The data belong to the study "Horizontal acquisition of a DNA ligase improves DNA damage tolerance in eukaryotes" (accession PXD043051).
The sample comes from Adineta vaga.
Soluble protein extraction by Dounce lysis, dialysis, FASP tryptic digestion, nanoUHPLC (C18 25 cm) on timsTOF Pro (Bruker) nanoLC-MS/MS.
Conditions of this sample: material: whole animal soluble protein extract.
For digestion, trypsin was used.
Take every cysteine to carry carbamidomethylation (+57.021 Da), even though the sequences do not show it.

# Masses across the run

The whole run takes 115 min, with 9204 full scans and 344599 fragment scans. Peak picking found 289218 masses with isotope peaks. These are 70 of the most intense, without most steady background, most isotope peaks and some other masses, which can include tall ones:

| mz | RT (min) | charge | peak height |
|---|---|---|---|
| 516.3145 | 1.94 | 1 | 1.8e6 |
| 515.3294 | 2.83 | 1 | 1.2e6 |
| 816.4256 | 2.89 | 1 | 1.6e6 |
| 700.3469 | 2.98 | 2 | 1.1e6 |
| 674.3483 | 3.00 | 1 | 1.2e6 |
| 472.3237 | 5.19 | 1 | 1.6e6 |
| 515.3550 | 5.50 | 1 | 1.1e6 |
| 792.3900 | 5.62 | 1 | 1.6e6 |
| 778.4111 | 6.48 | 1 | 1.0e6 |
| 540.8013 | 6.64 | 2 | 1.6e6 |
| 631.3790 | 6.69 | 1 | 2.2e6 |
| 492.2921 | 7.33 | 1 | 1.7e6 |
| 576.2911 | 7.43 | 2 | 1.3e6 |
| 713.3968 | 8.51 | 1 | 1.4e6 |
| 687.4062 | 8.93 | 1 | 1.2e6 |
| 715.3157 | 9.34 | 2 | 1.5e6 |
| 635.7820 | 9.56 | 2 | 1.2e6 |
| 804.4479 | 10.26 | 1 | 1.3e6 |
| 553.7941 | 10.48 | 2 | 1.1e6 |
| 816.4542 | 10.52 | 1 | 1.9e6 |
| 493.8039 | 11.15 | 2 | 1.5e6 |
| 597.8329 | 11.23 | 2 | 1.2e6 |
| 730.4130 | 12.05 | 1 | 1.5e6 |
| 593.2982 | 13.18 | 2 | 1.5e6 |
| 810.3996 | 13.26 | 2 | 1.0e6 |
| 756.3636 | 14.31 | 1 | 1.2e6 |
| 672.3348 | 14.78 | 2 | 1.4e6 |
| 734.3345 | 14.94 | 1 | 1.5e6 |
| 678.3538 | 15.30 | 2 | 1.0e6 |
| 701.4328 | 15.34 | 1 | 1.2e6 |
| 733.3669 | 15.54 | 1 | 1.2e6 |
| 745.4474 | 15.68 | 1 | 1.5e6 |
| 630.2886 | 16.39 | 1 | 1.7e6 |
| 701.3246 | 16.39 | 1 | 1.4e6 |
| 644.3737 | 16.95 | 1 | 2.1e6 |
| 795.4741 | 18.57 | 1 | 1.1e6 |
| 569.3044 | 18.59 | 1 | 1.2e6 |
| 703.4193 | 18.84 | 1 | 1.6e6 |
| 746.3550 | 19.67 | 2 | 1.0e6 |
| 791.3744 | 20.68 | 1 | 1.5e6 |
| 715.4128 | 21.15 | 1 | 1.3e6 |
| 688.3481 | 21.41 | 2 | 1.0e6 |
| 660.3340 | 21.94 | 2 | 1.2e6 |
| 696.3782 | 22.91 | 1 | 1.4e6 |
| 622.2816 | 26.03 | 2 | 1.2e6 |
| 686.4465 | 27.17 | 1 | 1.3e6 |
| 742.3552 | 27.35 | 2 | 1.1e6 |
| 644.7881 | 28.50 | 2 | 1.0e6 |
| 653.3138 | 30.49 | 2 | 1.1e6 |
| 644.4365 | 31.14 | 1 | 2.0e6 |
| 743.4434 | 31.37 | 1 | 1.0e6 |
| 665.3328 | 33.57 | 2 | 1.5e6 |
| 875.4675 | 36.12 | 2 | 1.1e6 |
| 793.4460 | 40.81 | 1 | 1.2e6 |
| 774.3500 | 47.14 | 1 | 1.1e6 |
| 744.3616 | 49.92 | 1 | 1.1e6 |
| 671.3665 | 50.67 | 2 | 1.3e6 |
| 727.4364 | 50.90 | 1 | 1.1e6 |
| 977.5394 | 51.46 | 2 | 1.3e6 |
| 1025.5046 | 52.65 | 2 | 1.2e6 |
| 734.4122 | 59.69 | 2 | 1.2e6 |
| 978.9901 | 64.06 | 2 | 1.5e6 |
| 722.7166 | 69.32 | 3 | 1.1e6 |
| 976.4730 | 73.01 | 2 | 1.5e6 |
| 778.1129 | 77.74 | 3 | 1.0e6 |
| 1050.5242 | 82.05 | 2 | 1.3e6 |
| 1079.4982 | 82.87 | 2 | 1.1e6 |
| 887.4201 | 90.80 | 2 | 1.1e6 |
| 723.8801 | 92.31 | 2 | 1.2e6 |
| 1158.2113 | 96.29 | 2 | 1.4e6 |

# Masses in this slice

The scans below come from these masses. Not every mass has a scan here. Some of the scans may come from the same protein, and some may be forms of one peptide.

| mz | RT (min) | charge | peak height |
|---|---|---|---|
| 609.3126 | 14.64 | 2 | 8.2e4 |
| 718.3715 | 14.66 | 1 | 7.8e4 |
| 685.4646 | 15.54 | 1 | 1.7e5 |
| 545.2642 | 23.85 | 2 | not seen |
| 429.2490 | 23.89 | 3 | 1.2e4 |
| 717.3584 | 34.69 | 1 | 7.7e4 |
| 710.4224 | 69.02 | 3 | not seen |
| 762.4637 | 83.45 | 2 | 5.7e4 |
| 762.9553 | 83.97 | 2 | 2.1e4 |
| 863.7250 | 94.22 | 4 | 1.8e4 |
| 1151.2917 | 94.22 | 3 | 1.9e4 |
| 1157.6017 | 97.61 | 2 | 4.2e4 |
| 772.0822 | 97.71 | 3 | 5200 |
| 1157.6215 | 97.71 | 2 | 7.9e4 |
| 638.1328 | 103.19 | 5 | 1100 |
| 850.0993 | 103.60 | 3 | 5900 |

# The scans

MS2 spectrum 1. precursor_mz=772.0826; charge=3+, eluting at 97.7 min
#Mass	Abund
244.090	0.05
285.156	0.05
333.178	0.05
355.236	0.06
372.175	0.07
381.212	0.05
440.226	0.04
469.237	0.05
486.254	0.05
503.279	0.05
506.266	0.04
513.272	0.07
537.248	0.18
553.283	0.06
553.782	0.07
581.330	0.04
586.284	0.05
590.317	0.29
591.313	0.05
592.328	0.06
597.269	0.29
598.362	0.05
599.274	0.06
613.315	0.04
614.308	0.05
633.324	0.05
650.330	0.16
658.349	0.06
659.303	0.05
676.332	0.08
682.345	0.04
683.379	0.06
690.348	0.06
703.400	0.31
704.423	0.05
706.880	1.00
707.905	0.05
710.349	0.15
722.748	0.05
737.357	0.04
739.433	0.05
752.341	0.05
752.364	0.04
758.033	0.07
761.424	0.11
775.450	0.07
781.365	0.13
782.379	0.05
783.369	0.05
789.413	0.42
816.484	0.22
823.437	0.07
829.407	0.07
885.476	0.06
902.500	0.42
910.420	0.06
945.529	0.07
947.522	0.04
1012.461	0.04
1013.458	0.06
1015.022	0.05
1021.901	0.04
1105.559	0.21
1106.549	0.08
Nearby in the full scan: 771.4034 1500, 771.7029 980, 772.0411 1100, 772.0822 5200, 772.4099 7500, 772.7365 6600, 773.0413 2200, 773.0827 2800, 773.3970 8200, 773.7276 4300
Matched peaks: y3+ +DAK = 333.178; y5+ +VA = 503.279; y6+ +S = 590.317; y7+ +L = 703.400; y8+ +L = 816.484; y9+ +E = 945.529; y10+ +C = 1105.559; y10++ = 553.283; y12++ +PL = 658.349; y13++ +P = 706.880; b5+ = 633.324; b6+ +G = 690.348; b7+ +V = 789.413; b8+ +I = 902.500; y5-NH3+ = 486.254; b8-NH3+ = 885.476; a7+ = 761.424; int QGV = 285.156; int PPLCE = 597.269; y10++ iso1 = 553.782
Proposed peptide: YIIDQGVIPPLCELLSVADAK, firm, 99%

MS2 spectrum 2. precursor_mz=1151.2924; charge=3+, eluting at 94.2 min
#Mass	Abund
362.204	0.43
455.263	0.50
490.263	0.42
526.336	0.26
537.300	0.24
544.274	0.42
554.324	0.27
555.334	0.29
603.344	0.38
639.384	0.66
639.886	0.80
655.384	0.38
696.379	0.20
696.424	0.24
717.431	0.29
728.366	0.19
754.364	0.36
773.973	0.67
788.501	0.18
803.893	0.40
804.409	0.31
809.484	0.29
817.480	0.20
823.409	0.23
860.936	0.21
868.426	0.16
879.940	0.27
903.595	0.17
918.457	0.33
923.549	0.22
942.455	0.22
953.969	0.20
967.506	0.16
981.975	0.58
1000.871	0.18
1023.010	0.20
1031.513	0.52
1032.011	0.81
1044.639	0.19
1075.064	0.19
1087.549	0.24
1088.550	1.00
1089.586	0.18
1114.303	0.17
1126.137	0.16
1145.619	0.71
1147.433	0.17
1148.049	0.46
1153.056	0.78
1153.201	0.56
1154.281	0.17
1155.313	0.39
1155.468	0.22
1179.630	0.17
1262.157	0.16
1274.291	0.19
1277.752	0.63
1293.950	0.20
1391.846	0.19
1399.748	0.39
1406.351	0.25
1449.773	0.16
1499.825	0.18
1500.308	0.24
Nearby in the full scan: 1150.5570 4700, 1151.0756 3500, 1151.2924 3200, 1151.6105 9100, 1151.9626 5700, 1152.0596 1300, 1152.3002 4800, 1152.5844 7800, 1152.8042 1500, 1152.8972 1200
Matched peaks: y3+ +SQK = 362.204; y4+ +Q = 490.263; y5+ +L = 603.344; y7+ +TL = 817.480; y11+ = 1277.752; y11++ = 639.384; y14++ +GVL = 773.973; y15++ +A = 809.484; y17++ +LD = 923.549; y27++ = 1449.773; b5+ = 455.263; b6+ +V = 554.324; b7+ +T = 655.384; b10+ +GDD = 942.455; b15++ = 754.364; b16++ +V = 803.893; b20++ = 981.975; b21++ +V = 1031.513; b6-NH3+ = 537.300; b21-NH3++ = 1023.010; a6+ = 526.336; precursor-NH3+++ = 1145.619; y11++ iso1 = 639.886; b21++ iso1 = 1032.011
Proposed peptide: AVGNIVTGDDHQTQAVLDAGVLPHLLTLLQSQK, good, 90%

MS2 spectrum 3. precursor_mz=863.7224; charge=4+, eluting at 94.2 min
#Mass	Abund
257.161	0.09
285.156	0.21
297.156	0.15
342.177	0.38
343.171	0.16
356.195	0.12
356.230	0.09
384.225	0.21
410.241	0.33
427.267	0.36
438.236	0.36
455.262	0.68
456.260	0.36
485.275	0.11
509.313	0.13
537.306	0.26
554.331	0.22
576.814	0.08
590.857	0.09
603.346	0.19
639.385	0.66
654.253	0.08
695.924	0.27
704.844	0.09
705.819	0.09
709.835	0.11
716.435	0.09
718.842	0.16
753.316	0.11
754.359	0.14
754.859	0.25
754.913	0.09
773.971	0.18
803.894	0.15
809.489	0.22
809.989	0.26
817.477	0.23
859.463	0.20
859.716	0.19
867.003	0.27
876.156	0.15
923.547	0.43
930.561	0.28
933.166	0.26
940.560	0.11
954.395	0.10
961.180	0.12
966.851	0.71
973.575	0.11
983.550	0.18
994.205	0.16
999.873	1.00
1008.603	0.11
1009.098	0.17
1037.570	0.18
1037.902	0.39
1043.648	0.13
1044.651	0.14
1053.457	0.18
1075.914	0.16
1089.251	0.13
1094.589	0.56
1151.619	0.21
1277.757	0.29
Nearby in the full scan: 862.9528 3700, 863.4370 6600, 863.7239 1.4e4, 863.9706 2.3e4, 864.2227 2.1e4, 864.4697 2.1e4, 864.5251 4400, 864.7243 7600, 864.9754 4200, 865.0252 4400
The same neutral mass as scan 2, in a different charge state and at about the same time. Recurring here: that scan's b16++, y5+, y7+, y11+, y11++, y14++, y15++ and y17++.
Matched peaks: y5+ = 603.346; y6+ +L = 716.435; y7+ +T = 817.477; y8+ +L = 930.561; y9+ +L = 1043.648; y10++ +H = 590.857; y11+ +P = 1277.757; y11++ = 639.385; y12++ +L = 695.924; y14++ +GV = 773.971; y15++ +A = 809.489; y16++ +D = 867.003; y17++ +L = 923.547; y19++ +AV = 1008.603; y26+++ = 933.166; y27+++ +T = 966.851; y28+++ +V = 999.873; y29+++ +I = 1037.570; y31+++ +GN = 1094.589; b4+ = 342.177; b5+ +I = 455.262; b6+ +V = 554.331; b14++ = 718.842; b15++ +A = 754.359; b16++ +V = 803.894; y2-H2O+ = 257.161; b5-NH3+ = 438.236; b6-NH3+ = 537.306; b14-H2O++ = 709.835; a5+ = 427.267; precursor-NH3++++ = 859.463; int GNI = 285.156; int VGNI = 384.225; b15++ iso1 = 754.859; y15++ iso1 = 809.989; precursor-NH3++++ iso1 = 859.716; y19++ iso1 = 1009.098; y29+++ iso1 = 1037.902; y9+ iso1 = 1044.651
Proposed peptide: AVGNIVTGDDHQTQAVLDAGVLPHLLTLLQSQK, firm, 99%

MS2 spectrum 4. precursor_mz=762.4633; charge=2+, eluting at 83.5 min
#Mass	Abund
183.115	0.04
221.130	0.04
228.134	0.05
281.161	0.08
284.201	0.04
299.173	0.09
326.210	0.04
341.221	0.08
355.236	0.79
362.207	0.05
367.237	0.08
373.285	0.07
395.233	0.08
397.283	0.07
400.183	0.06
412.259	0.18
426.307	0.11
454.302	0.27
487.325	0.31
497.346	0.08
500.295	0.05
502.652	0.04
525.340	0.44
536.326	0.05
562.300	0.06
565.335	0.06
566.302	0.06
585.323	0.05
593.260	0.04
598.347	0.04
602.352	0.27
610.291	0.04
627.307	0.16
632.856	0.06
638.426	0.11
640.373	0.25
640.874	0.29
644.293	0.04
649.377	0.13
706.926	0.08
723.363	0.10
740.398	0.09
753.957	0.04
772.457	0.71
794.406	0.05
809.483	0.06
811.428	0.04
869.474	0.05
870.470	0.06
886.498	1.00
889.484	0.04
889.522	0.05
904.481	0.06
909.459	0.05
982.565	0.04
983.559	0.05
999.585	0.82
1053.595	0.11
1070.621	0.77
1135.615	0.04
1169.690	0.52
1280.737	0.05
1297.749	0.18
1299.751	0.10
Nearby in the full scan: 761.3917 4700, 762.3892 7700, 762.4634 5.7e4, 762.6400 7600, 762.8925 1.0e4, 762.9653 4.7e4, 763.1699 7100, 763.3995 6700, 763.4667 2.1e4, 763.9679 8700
Matched peaks: y3+ +ILK = 373.285; y4+ +N = 487.325; y5+ +D = 602.352; y7+ +GL = 772.457; y8+ +N = 886.498; y9+ +L = 999.585; y9++ = 500.295; y10+ +A = 1070.621; y11+ +V = 1169.690; y12+ +Q = 1297.749; y12++ = 649.377; b3+ +IIQ = 355.236; b4+ +V = 454.302; b5+ +A = 525.340; b6+ +L = 638.426; b8+ +NG = 809.483; y5-NH3+ = 585.323; y8-NH3+ = 869.474; y9-NH3+ = 982.565; y10-NH3+ = 1053.595; y12-NH3+ = 1280.737; y12-H2O++ = 640.373; a4+ = 426.307; a5+ = 497.346; precursor-NH3++ = 753.957; int QV = 228.134; int QVA = 299.173; int IQV = 341.221; int NGLD = 400.183; int IQVA = 412.259; y12-H2O++ iso1 = 640.874
Proposed peptide: IIQVALNGLDNILK, firm, 99%

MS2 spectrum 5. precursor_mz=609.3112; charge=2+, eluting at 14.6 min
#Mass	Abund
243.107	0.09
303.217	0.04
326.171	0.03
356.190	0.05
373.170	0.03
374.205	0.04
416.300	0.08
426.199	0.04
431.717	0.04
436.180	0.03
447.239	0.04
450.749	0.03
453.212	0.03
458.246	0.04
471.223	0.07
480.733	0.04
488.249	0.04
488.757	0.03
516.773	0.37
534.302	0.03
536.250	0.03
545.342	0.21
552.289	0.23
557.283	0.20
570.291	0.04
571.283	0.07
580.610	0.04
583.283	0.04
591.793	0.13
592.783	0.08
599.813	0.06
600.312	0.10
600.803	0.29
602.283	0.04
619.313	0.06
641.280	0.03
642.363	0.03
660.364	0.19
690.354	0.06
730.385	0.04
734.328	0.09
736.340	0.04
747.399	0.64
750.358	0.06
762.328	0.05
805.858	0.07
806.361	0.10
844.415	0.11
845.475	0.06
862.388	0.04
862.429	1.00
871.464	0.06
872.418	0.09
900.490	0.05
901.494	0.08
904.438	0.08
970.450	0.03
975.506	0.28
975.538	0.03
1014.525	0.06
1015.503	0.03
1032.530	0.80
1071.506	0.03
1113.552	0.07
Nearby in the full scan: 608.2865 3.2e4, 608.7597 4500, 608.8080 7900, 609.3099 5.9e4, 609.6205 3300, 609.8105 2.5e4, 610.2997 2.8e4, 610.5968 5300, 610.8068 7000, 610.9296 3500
Matched peaks: y2+ +RK = 303.217; y3+ +I = 416.300; y4+ +E = 545.342; y5+ +D = 660.364; y6+ +S = 747.399; y6++ = 374.205; y7+ +D = 862.429; y7++ = 431.717; y8+ +L = 975.506; y9+ +G = 1032.530; y9++ = 516.773; y10++ +A = 552.289; b3+ +NAG = 243.107; b4+ +L = 356.190; b5+ +D = 471.223; b10+ = 1071.506; b10++ = 536.250; y5-H2O+ = 642.363; y6-NH3+ = 730.385; y7-H2O+ = 844.415; y9-H2O+ = 1014.525; y9-NH3+ = 1015.503; b5-H2O+ = 453.212; precursor-H2O++ = 600.312; precursor-NH3++ = 600.803; int GLDS = 373.170
Proposed peptide: NAGLDSDEIRK, firm, 99%

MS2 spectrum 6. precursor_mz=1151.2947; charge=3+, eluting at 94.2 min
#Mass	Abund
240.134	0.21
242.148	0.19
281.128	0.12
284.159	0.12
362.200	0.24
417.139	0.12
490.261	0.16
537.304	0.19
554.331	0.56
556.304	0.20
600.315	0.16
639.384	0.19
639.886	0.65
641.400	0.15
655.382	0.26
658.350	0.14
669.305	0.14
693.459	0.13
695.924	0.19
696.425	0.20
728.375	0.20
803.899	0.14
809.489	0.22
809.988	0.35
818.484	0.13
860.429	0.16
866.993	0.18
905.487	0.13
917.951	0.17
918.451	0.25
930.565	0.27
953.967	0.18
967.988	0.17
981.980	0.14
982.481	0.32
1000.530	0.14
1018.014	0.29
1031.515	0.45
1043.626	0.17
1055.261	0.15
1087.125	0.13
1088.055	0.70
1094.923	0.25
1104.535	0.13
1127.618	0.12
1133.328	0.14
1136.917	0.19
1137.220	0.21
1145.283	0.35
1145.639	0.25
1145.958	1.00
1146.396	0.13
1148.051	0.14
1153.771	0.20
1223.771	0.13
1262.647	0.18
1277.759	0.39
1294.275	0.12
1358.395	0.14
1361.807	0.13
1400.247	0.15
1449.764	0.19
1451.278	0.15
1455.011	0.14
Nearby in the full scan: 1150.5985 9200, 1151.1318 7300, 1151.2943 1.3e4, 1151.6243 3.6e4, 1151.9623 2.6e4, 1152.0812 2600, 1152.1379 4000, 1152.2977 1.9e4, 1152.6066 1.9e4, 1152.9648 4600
The same neutral mass as scan 3, in a different charge state and at about the same time. The peaks in common include that scan's b6+, b16++, y8+, y11+, y11++, y12++, y15++ and y16++.
Matched peaks: y3+ +SQK = 362.200; y4+ +Q = 490.261; y8+ = 930.565; y11+ +PHL = 1277.759; y11++ = 639.384; y12++ +L = 695.924; y15++ +AGV = 809.489; y16++ +D = 866.993; y27++ = 1449.764; y32+++ = 1127.618; b6+ = 554.331; b7+ +T = 655.382; b16++ = 803.899; b17++ +L = 860.429; b18++ +D = 917.951; b20++ +AG = 981.980; b21++ +V = 1031.515; b22++ +L = 1088.055; b6-NH3+ = 537.304; precursor-H2O+++ = 1145.283; y12++ iso1 = 696.425; y15++ iso1 = 809.988; b18++ iso1 = 918.451; b20++ iso1 = 982.481
Proposed peptide: AVGNIVTGDDHQTQAVLDAGVLPHLLTLLQSQK, good, 90%

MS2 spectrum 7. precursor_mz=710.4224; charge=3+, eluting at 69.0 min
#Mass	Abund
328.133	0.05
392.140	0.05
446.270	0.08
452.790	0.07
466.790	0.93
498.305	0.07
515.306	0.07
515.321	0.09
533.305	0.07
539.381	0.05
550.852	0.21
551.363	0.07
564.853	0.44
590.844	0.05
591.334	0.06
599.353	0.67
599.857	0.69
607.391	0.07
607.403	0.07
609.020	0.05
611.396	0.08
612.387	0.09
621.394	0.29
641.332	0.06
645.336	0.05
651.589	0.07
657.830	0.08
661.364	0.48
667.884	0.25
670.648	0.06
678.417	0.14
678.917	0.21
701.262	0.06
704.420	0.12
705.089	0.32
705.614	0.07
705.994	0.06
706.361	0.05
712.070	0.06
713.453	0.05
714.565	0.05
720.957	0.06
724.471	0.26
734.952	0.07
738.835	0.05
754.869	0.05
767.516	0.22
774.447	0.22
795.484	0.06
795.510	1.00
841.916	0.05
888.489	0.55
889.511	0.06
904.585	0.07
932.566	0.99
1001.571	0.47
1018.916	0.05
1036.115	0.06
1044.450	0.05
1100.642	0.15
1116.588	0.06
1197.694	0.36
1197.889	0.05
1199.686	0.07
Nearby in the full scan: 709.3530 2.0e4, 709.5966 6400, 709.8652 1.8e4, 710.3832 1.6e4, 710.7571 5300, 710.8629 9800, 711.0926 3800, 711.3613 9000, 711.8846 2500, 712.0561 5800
Matched peaks: no assignments
Proposed peptide: no reliable match

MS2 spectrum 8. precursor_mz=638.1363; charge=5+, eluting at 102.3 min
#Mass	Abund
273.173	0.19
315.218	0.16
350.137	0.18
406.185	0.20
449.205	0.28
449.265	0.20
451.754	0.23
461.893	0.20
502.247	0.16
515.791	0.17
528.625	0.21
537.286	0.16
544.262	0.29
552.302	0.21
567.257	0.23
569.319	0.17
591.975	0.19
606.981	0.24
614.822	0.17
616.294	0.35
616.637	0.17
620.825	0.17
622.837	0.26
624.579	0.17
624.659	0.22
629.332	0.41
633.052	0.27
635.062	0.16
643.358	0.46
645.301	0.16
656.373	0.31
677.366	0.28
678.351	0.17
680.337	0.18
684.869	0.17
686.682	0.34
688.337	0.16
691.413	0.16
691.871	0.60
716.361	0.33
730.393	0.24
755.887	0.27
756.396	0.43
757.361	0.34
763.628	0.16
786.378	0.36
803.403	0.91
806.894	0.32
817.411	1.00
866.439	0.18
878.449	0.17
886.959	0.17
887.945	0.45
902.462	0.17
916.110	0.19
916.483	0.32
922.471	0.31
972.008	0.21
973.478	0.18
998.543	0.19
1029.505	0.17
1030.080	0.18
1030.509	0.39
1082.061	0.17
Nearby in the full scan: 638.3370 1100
Matched peaks: no assignments
Proposed peptide: unidentified

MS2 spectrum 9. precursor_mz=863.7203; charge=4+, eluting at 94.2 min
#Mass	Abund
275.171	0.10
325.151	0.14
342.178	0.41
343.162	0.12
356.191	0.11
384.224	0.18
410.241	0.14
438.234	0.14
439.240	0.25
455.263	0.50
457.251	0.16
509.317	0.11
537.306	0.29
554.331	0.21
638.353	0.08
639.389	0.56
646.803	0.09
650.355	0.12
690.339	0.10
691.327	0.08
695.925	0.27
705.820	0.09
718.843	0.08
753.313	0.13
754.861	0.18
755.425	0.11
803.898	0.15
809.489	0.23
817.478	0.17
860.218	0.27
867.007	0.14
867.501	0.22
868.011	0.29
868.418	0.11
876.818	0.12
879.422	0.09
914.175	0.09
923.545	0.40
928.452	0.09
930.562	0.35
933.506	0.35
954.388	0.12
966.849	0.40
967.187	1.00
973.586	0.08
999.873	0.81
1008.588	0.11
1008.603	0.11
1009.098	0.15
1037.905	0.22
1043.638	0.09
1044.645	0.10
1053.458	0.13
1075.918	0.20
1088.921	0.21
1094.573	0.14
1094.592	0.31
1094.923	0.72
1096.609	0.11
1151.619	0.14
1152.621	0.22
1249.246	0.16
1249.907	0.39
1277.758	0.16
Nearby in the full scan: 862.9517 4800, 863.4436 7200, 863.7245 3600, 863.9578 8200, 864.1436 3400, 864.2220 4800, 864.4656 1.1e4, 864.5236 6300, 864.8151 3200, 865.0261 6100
The same neutral mass as scan 2, at another charge and at about the same time. Recurring here: that scan's b5+, b6+, b16++, y7+, y11+, y11++, y15++ and y17++.
Matched peaks: y2+ +QK = 275.171; y7+ = 817.478; y8+ +L = 930.562; y9+ +L = 1043.638; y11+ +PH = 1277.758; y11++ = 639.389; y12++ +L = 695.925; y15++ +AGV = 809.489; y16++ +D = 867.007; y17++ +L = 923.545; y19++ +AV = 1008.603; y27+++ = 966.849; y28+++ +V = 999.873; y31+++ +GNI = 1094.592; b4+ = 342.178; b5+ +I = 455.263; b6+ +V = 554.331; b14++ = 718.843; b16++ +AV = 803.898; b4-NH3+ = 325.151; b5-NH3+ = 438.234; b6-NH3+ = 537.306; b7-NH3+ = 638.353; int DAGV = 343.162; int VGNI = 384.224; y16++ iso1 = 867.501; y27+++ iso1 = 967.187; y19++ iso1 = 1009.098; y9+ iso1 = 1044.645; y31+++ iso1 = 1094.923
Proposed peptide: AVGNIVTGDDHQTQAVLDAGVLPHLLTLLQSQK, good, 90%

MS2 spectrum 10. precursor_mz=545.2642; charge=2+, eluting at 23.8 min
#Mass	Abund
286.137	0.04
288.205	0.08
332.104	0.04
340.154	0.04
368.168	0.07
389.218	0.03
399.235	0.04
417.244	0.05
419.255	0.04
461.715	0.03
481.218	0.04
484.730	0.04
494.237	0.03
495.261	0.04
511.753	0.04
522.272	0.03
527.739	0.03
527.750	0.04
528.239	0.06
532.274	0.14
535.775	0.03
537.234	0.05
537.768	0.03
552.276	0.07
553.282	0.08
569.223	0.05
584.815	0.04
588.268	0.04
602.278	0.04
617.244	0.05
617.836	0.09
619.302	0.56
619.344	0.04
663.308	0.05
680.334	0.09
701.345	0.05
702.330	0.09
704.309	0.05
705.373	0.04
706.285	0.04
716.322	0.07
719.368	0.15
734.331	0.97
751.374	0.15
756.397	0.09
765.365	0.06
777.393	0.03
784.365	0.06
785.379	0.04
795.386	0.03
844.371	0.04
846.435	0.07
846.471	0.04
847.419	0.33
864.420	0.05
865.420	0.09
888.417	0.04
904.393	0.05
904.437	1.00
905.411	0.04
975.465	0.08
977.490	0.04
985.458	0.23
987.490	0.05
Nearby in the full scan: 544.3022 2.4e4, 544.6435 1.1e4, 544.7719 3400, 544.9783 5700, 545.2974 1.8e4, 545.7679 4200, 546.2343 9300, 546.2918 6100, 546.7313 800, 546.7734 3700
Compared with scan 5, this peptide measures about 128.09 Da lighter. Shifted by that mass: that scan's y3+ to 288.205 (y2+ here), y4+ to 417.244 (y3+ here), y5+ to 532.274 (y4+ here), y6+ to 619.302 (y5+ here), y7+ to 734.331 (y6+ here).
Matched peaks: y2+ +IR = 288.205; y3+ +E = 417.244; y4+ +D = 532.274; y5+ +S = 619.302; y6+ +D = 734.331; y7+ +L = 847.419; y8+ +G = 904.437; y9+ +A = 975.465; y3-H2O+ = 399.235; y5-NH3+ = 602.278; y6-H2O+ = 716.322
Proposed peptide: NAGLDSDEIR, firm, 99%

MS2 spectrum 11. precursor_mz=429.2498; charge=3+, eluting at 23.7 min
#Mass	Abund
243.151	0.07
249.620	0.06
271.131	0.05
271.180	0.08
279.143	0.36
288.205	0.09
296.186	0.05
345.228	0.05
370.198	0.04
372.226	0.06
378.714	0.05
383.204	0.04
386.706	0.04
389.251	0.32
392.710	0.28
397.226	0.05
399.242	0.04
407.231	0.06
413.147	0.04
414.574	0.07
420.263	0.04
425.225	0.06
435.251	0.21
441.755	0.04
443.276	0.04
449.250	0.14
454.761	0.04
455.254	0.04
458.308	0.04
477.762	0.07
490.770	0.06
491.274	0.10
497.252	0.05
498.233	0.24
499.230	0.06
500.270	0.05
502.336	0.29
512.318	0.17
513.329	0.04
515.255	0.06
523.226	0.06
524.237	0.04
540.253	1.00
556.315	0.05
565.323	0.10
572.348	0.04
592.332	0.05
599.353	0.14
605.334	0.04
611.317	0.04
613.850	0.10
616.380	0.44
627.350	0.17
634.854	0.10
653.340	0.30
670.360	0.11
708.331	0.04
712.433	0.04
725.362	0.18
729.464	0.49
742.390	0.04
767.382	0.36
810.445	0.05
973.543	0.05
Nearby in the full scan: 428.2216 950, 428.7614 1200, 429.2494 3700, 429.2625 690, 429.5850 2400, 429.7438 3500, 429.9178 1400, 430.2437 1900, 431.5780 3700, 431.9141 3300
Matched peaks: y2+ +LR = 288.205; y3+ +T = 389.251; y4+ +I = 502.336; y5+ +N = 616.380; y6+ +L = 729.464; y8+ +ED = 973.543; y9++ +R = 565.323; b4++ = 279.143; b5+ +L = 670.360; b6++ +N = 392.710; b7++ +I = 449.250; b9++ +TL = 556.315; y2-NH3+ = 271.180; y3-NH3+ = 372.226; y5-NH3+ = 599.353; y6-NH3+ = 712.433; b2-NH3+ = 296.186; b3-NH3+ = 425.225; b4-NH3+ = 540.253; b5-NH3+ = 653.340; b6-NH3+ = 767.382; b8-H2O++ = 490.770
Proposed peptide: RREDLNITLR, firm, 99%

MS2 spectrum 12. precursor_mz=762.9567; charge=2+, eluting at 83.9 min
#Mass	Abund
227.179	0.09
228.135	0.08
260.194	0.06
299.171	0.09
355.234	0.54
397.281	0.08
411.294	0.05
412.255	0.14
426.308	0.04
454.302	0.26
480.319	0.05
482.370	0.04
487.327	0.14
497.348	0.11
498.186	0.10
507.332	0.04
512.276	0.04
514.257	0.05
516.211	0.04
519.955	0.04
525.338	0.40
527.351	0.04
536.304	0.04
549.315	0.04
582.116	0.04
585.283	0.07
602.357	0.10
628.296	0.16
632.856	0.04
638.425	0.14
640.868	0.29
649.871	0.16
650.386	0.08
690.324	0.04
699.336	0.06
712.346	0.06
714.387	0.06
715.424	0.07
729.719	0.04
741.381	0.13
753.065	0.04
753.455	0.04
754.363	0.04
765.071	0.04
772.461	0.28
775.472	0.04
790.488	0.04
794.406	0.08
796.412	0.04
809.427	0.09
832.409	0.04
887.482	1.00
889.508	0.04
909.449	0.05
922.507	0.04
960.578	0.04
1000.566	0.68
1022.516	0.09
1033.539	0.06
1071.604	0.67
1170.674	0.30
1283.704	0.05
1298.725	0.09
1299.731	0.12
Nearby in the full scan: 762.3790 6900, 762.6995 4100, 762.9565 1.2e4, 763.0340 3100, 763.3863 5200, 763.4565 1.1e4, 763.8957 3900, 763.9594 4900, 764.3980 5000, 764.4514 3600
Compared with scan 4, this peptide measures about 0.99 Da heavier. Recurring here: scan 4's b3+, b4+, b5+, b6+, y4+, y5+ and y7+. Moved by the same mass: that scan's y8+ to 887.482, y9+ to 1000.566, y10+ to 1071.604, y11+ to 1170.674, y12+ to 1298.725.
Matched peaks: y2+ +LK = 260.194; y4+ +NI = 487.327; y5+ +D = 602.357; y6+ +L = 715.424; y7+ +G = 772.461; y8+ +N(deam) = 887.482; y9+ +L = 1000.566; y10+ +A = 1071.604; y10++ = 536.304; y11+ +V = 1170.674; y12+ +Q = 1298.725; y12++ = 649.871; b2+ +II = 227.179; b3+ +Q = 355.234; b4+ +V = 454.302; b5+ +A = 525.338; b6+ +L = 638.425; b7+ +N(deam) = 753.455; y12-H2O++ = 640.868; b5-H2O+ = 507.332; a4+ = 426.308; a5+ = 497.348; int QV = 228.135; int QVA = 299.171; int IQVA = 412.255; y12+ iso1 = 1299.731
Proposed peptide: IIQVALN(deam)GLDNILK, firm, 99%

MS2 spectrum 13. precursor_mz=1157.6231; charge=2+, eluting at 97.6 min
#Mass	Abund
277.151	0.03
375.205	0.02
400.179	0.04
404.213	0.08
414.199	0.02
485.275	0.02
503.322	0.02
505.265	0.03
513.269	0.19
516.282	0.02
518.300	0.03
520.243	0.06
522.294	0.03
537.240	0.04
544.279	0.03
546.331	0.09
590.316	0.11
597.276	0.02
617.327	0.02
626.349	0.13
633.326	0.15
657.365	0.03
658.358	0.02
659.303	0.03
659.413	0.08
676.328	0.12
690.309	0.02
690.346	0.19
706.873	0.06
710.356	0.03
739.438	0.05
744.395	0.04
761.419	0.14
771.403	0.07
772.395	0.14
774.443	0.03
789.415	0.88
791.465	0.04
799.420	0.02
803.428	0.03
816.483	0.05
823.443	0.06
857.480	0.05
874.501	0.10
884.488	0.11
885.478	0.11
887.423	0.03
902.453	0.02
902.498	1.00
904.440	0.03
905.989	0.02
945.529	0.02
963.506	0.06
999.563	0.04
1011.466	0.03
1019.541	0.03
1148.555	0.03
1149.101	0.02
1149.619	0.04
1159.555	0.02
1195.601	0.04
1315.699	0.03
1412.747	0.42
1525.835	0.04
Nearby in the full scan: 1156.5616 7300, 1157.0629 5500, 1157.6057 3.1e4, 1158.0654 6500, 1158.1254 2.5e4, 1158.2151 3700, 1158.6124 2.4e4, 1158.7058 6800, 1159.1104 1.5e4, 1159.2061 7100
The same neutral mass as scan 1, at another charge and at about the same time. The peaks in common include that scan's b6+, b7+, b8+, y6+, y8+, y9+, y12++ and y13++.
Matched peaks: y4+ = 404.213; y6+ +SV = 590.316; y8+ +LL = 816.483; y9+ +E = 945.529; y12+ +PLC = 1315.699; y12++ = 658.358; y13+ +P = 1412.747; y13++ = 706.873; y14+ +I = 1525.835; y19++ = 1019.541; b2+ +YI = 277.151; b4+ +ID = 505.265; b5+ +Q = 633.326; b6+ +G = 690.346; b7+ +V = 789.415; b8+ +I = 902.498; b9+ +P = 999.563; y5-H2O+ = 485.275; y10-H2O++ = 544.279; b7-H2O+ = 771.403; b7-NH3+ = 772.395; b8-H2O+ = 884.488; b8-NH3+ = 885.478; a7+ = 761.419; a8+ = 874.501; precursor-NH3++ = 1149.101; int IDQG = 414.199; int PPLCEL = 710.356
Proposed peptide: YIIDQGVIPPLCELLSVADAK, firm, 99%
Likely also present: FLNLETDAGDILTEMITCTR (2+), giving b3+ = 375.205; b5+ = 617.327; b8+ = 904.440; y8+ = 1011.466

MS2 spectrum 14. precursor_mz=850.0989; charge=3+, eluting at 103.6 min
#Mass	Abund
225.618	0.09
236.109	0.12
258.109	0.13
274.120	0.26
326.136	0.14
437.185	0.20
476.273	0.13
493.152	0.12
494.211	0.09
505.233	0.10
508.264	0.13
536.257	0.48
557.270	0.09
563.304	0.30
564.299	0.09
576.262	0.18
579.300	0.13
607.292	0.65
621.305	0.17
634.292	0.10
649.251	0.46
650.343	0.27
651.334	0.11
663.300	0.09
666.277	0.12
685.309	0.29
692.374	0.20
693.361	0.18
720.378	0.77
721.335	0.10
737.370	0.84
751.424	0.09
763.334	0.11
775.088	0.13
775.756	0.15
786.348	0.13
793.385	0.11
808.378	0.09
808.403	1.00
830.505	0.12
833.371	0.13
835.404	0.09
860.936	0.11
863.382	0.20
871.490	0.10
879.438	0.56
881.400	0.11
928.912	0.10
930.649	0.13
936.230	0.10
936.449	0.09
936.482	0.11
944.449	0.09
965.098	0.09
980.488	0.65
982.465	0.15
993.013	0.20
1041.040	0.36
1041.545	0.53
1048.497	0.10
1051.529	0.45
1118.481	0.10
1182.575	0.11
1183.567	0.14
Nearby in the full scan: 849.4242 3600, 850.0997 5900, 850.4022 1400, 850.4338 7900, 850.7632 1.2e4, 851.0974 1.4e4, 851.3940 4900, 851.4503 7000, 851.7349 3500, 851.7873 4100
Matched peaks: no assignments
Proposed peptide: no confident match
Part of the spectrum fits: LCYVALDFEQEMATAASSSSLEK (3+), giving b2+ = 274.120; b3+ = 437.185; y4+ = 476.273; b4+ = 536.257; y5+ = 563.304; b5+ = 607.292; b6+ = 720.378; y7+ = 737.370; y8+ = 808.403; b7+ = 835.404; y9+ = 879.438; y10+ = 980.488; b8+ = 982.465; y11+ = 1051.529

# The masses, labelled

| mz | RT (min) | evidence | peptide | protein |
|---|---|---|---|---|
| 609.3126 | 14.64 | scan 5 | NAGLDSDEIRK | Importin subunit alpha (A0A814JJH4) |
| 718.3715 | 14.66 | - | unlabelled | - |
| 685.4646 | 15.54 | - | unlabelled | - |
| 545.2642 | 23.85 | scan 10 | NAGLDSDEIR | Importin subunit alpha (A0A814JJH4) |
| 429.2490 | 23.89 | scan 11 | RREDLNITLR | Importin subunit alpha (A0A814JJH4) |
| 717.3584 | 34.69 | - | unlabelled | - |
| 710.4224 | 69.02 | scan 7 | unlabelled | - |
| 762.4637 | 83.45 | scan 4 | IIQVALNGLDNILK | Importin subunit alpha (A0A814JJH4) |
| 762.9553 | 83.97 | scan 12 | IIQVALN(deam)GLDNILK | Importin subunit alpha (A0A814JJH4) |
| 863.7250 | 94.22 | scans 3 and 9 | AVGNIVTGDDHQTQAVLDAGVLPHLLTLLQSQK | Importin subunit alpha (A0A814JJH4) |
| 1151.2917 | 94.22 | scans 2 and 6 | AVGNIVTGDDHQTQAVLDAGVLPHLLTLLQSQK | Importin subunit alpha (A0A814JJH4) |
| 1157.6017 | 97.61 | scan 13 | YIIDQGVIPPLCELLSVADAK | Importin subunit alpha (A0A814JJH4) |
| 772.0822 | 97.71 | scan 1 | YIIDQGVIPPLCELLSVADAK | Importin subunit alpha (A0A814JJH4) |
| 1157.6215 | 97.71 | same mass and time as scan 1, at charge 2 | YIIDQGVIPPLCELLSVADAK | Importin subunit alpha (A0A814JJH4) |
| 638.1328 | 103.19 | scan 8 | unlabelled | - |
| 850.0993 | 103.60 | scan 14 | unlabelled | - |

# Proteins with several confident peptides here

- Scans 1, 2, 3, 4, 5, 6, 9, 10, 11, 12 and 13: 6 peptides of Importin subunit alpha (EDS130_LOCUS16797, A0A814JJH4, Adineta ricciae). These scans cover residues 12-32, 309-341 and 408-442 of its 536 residues.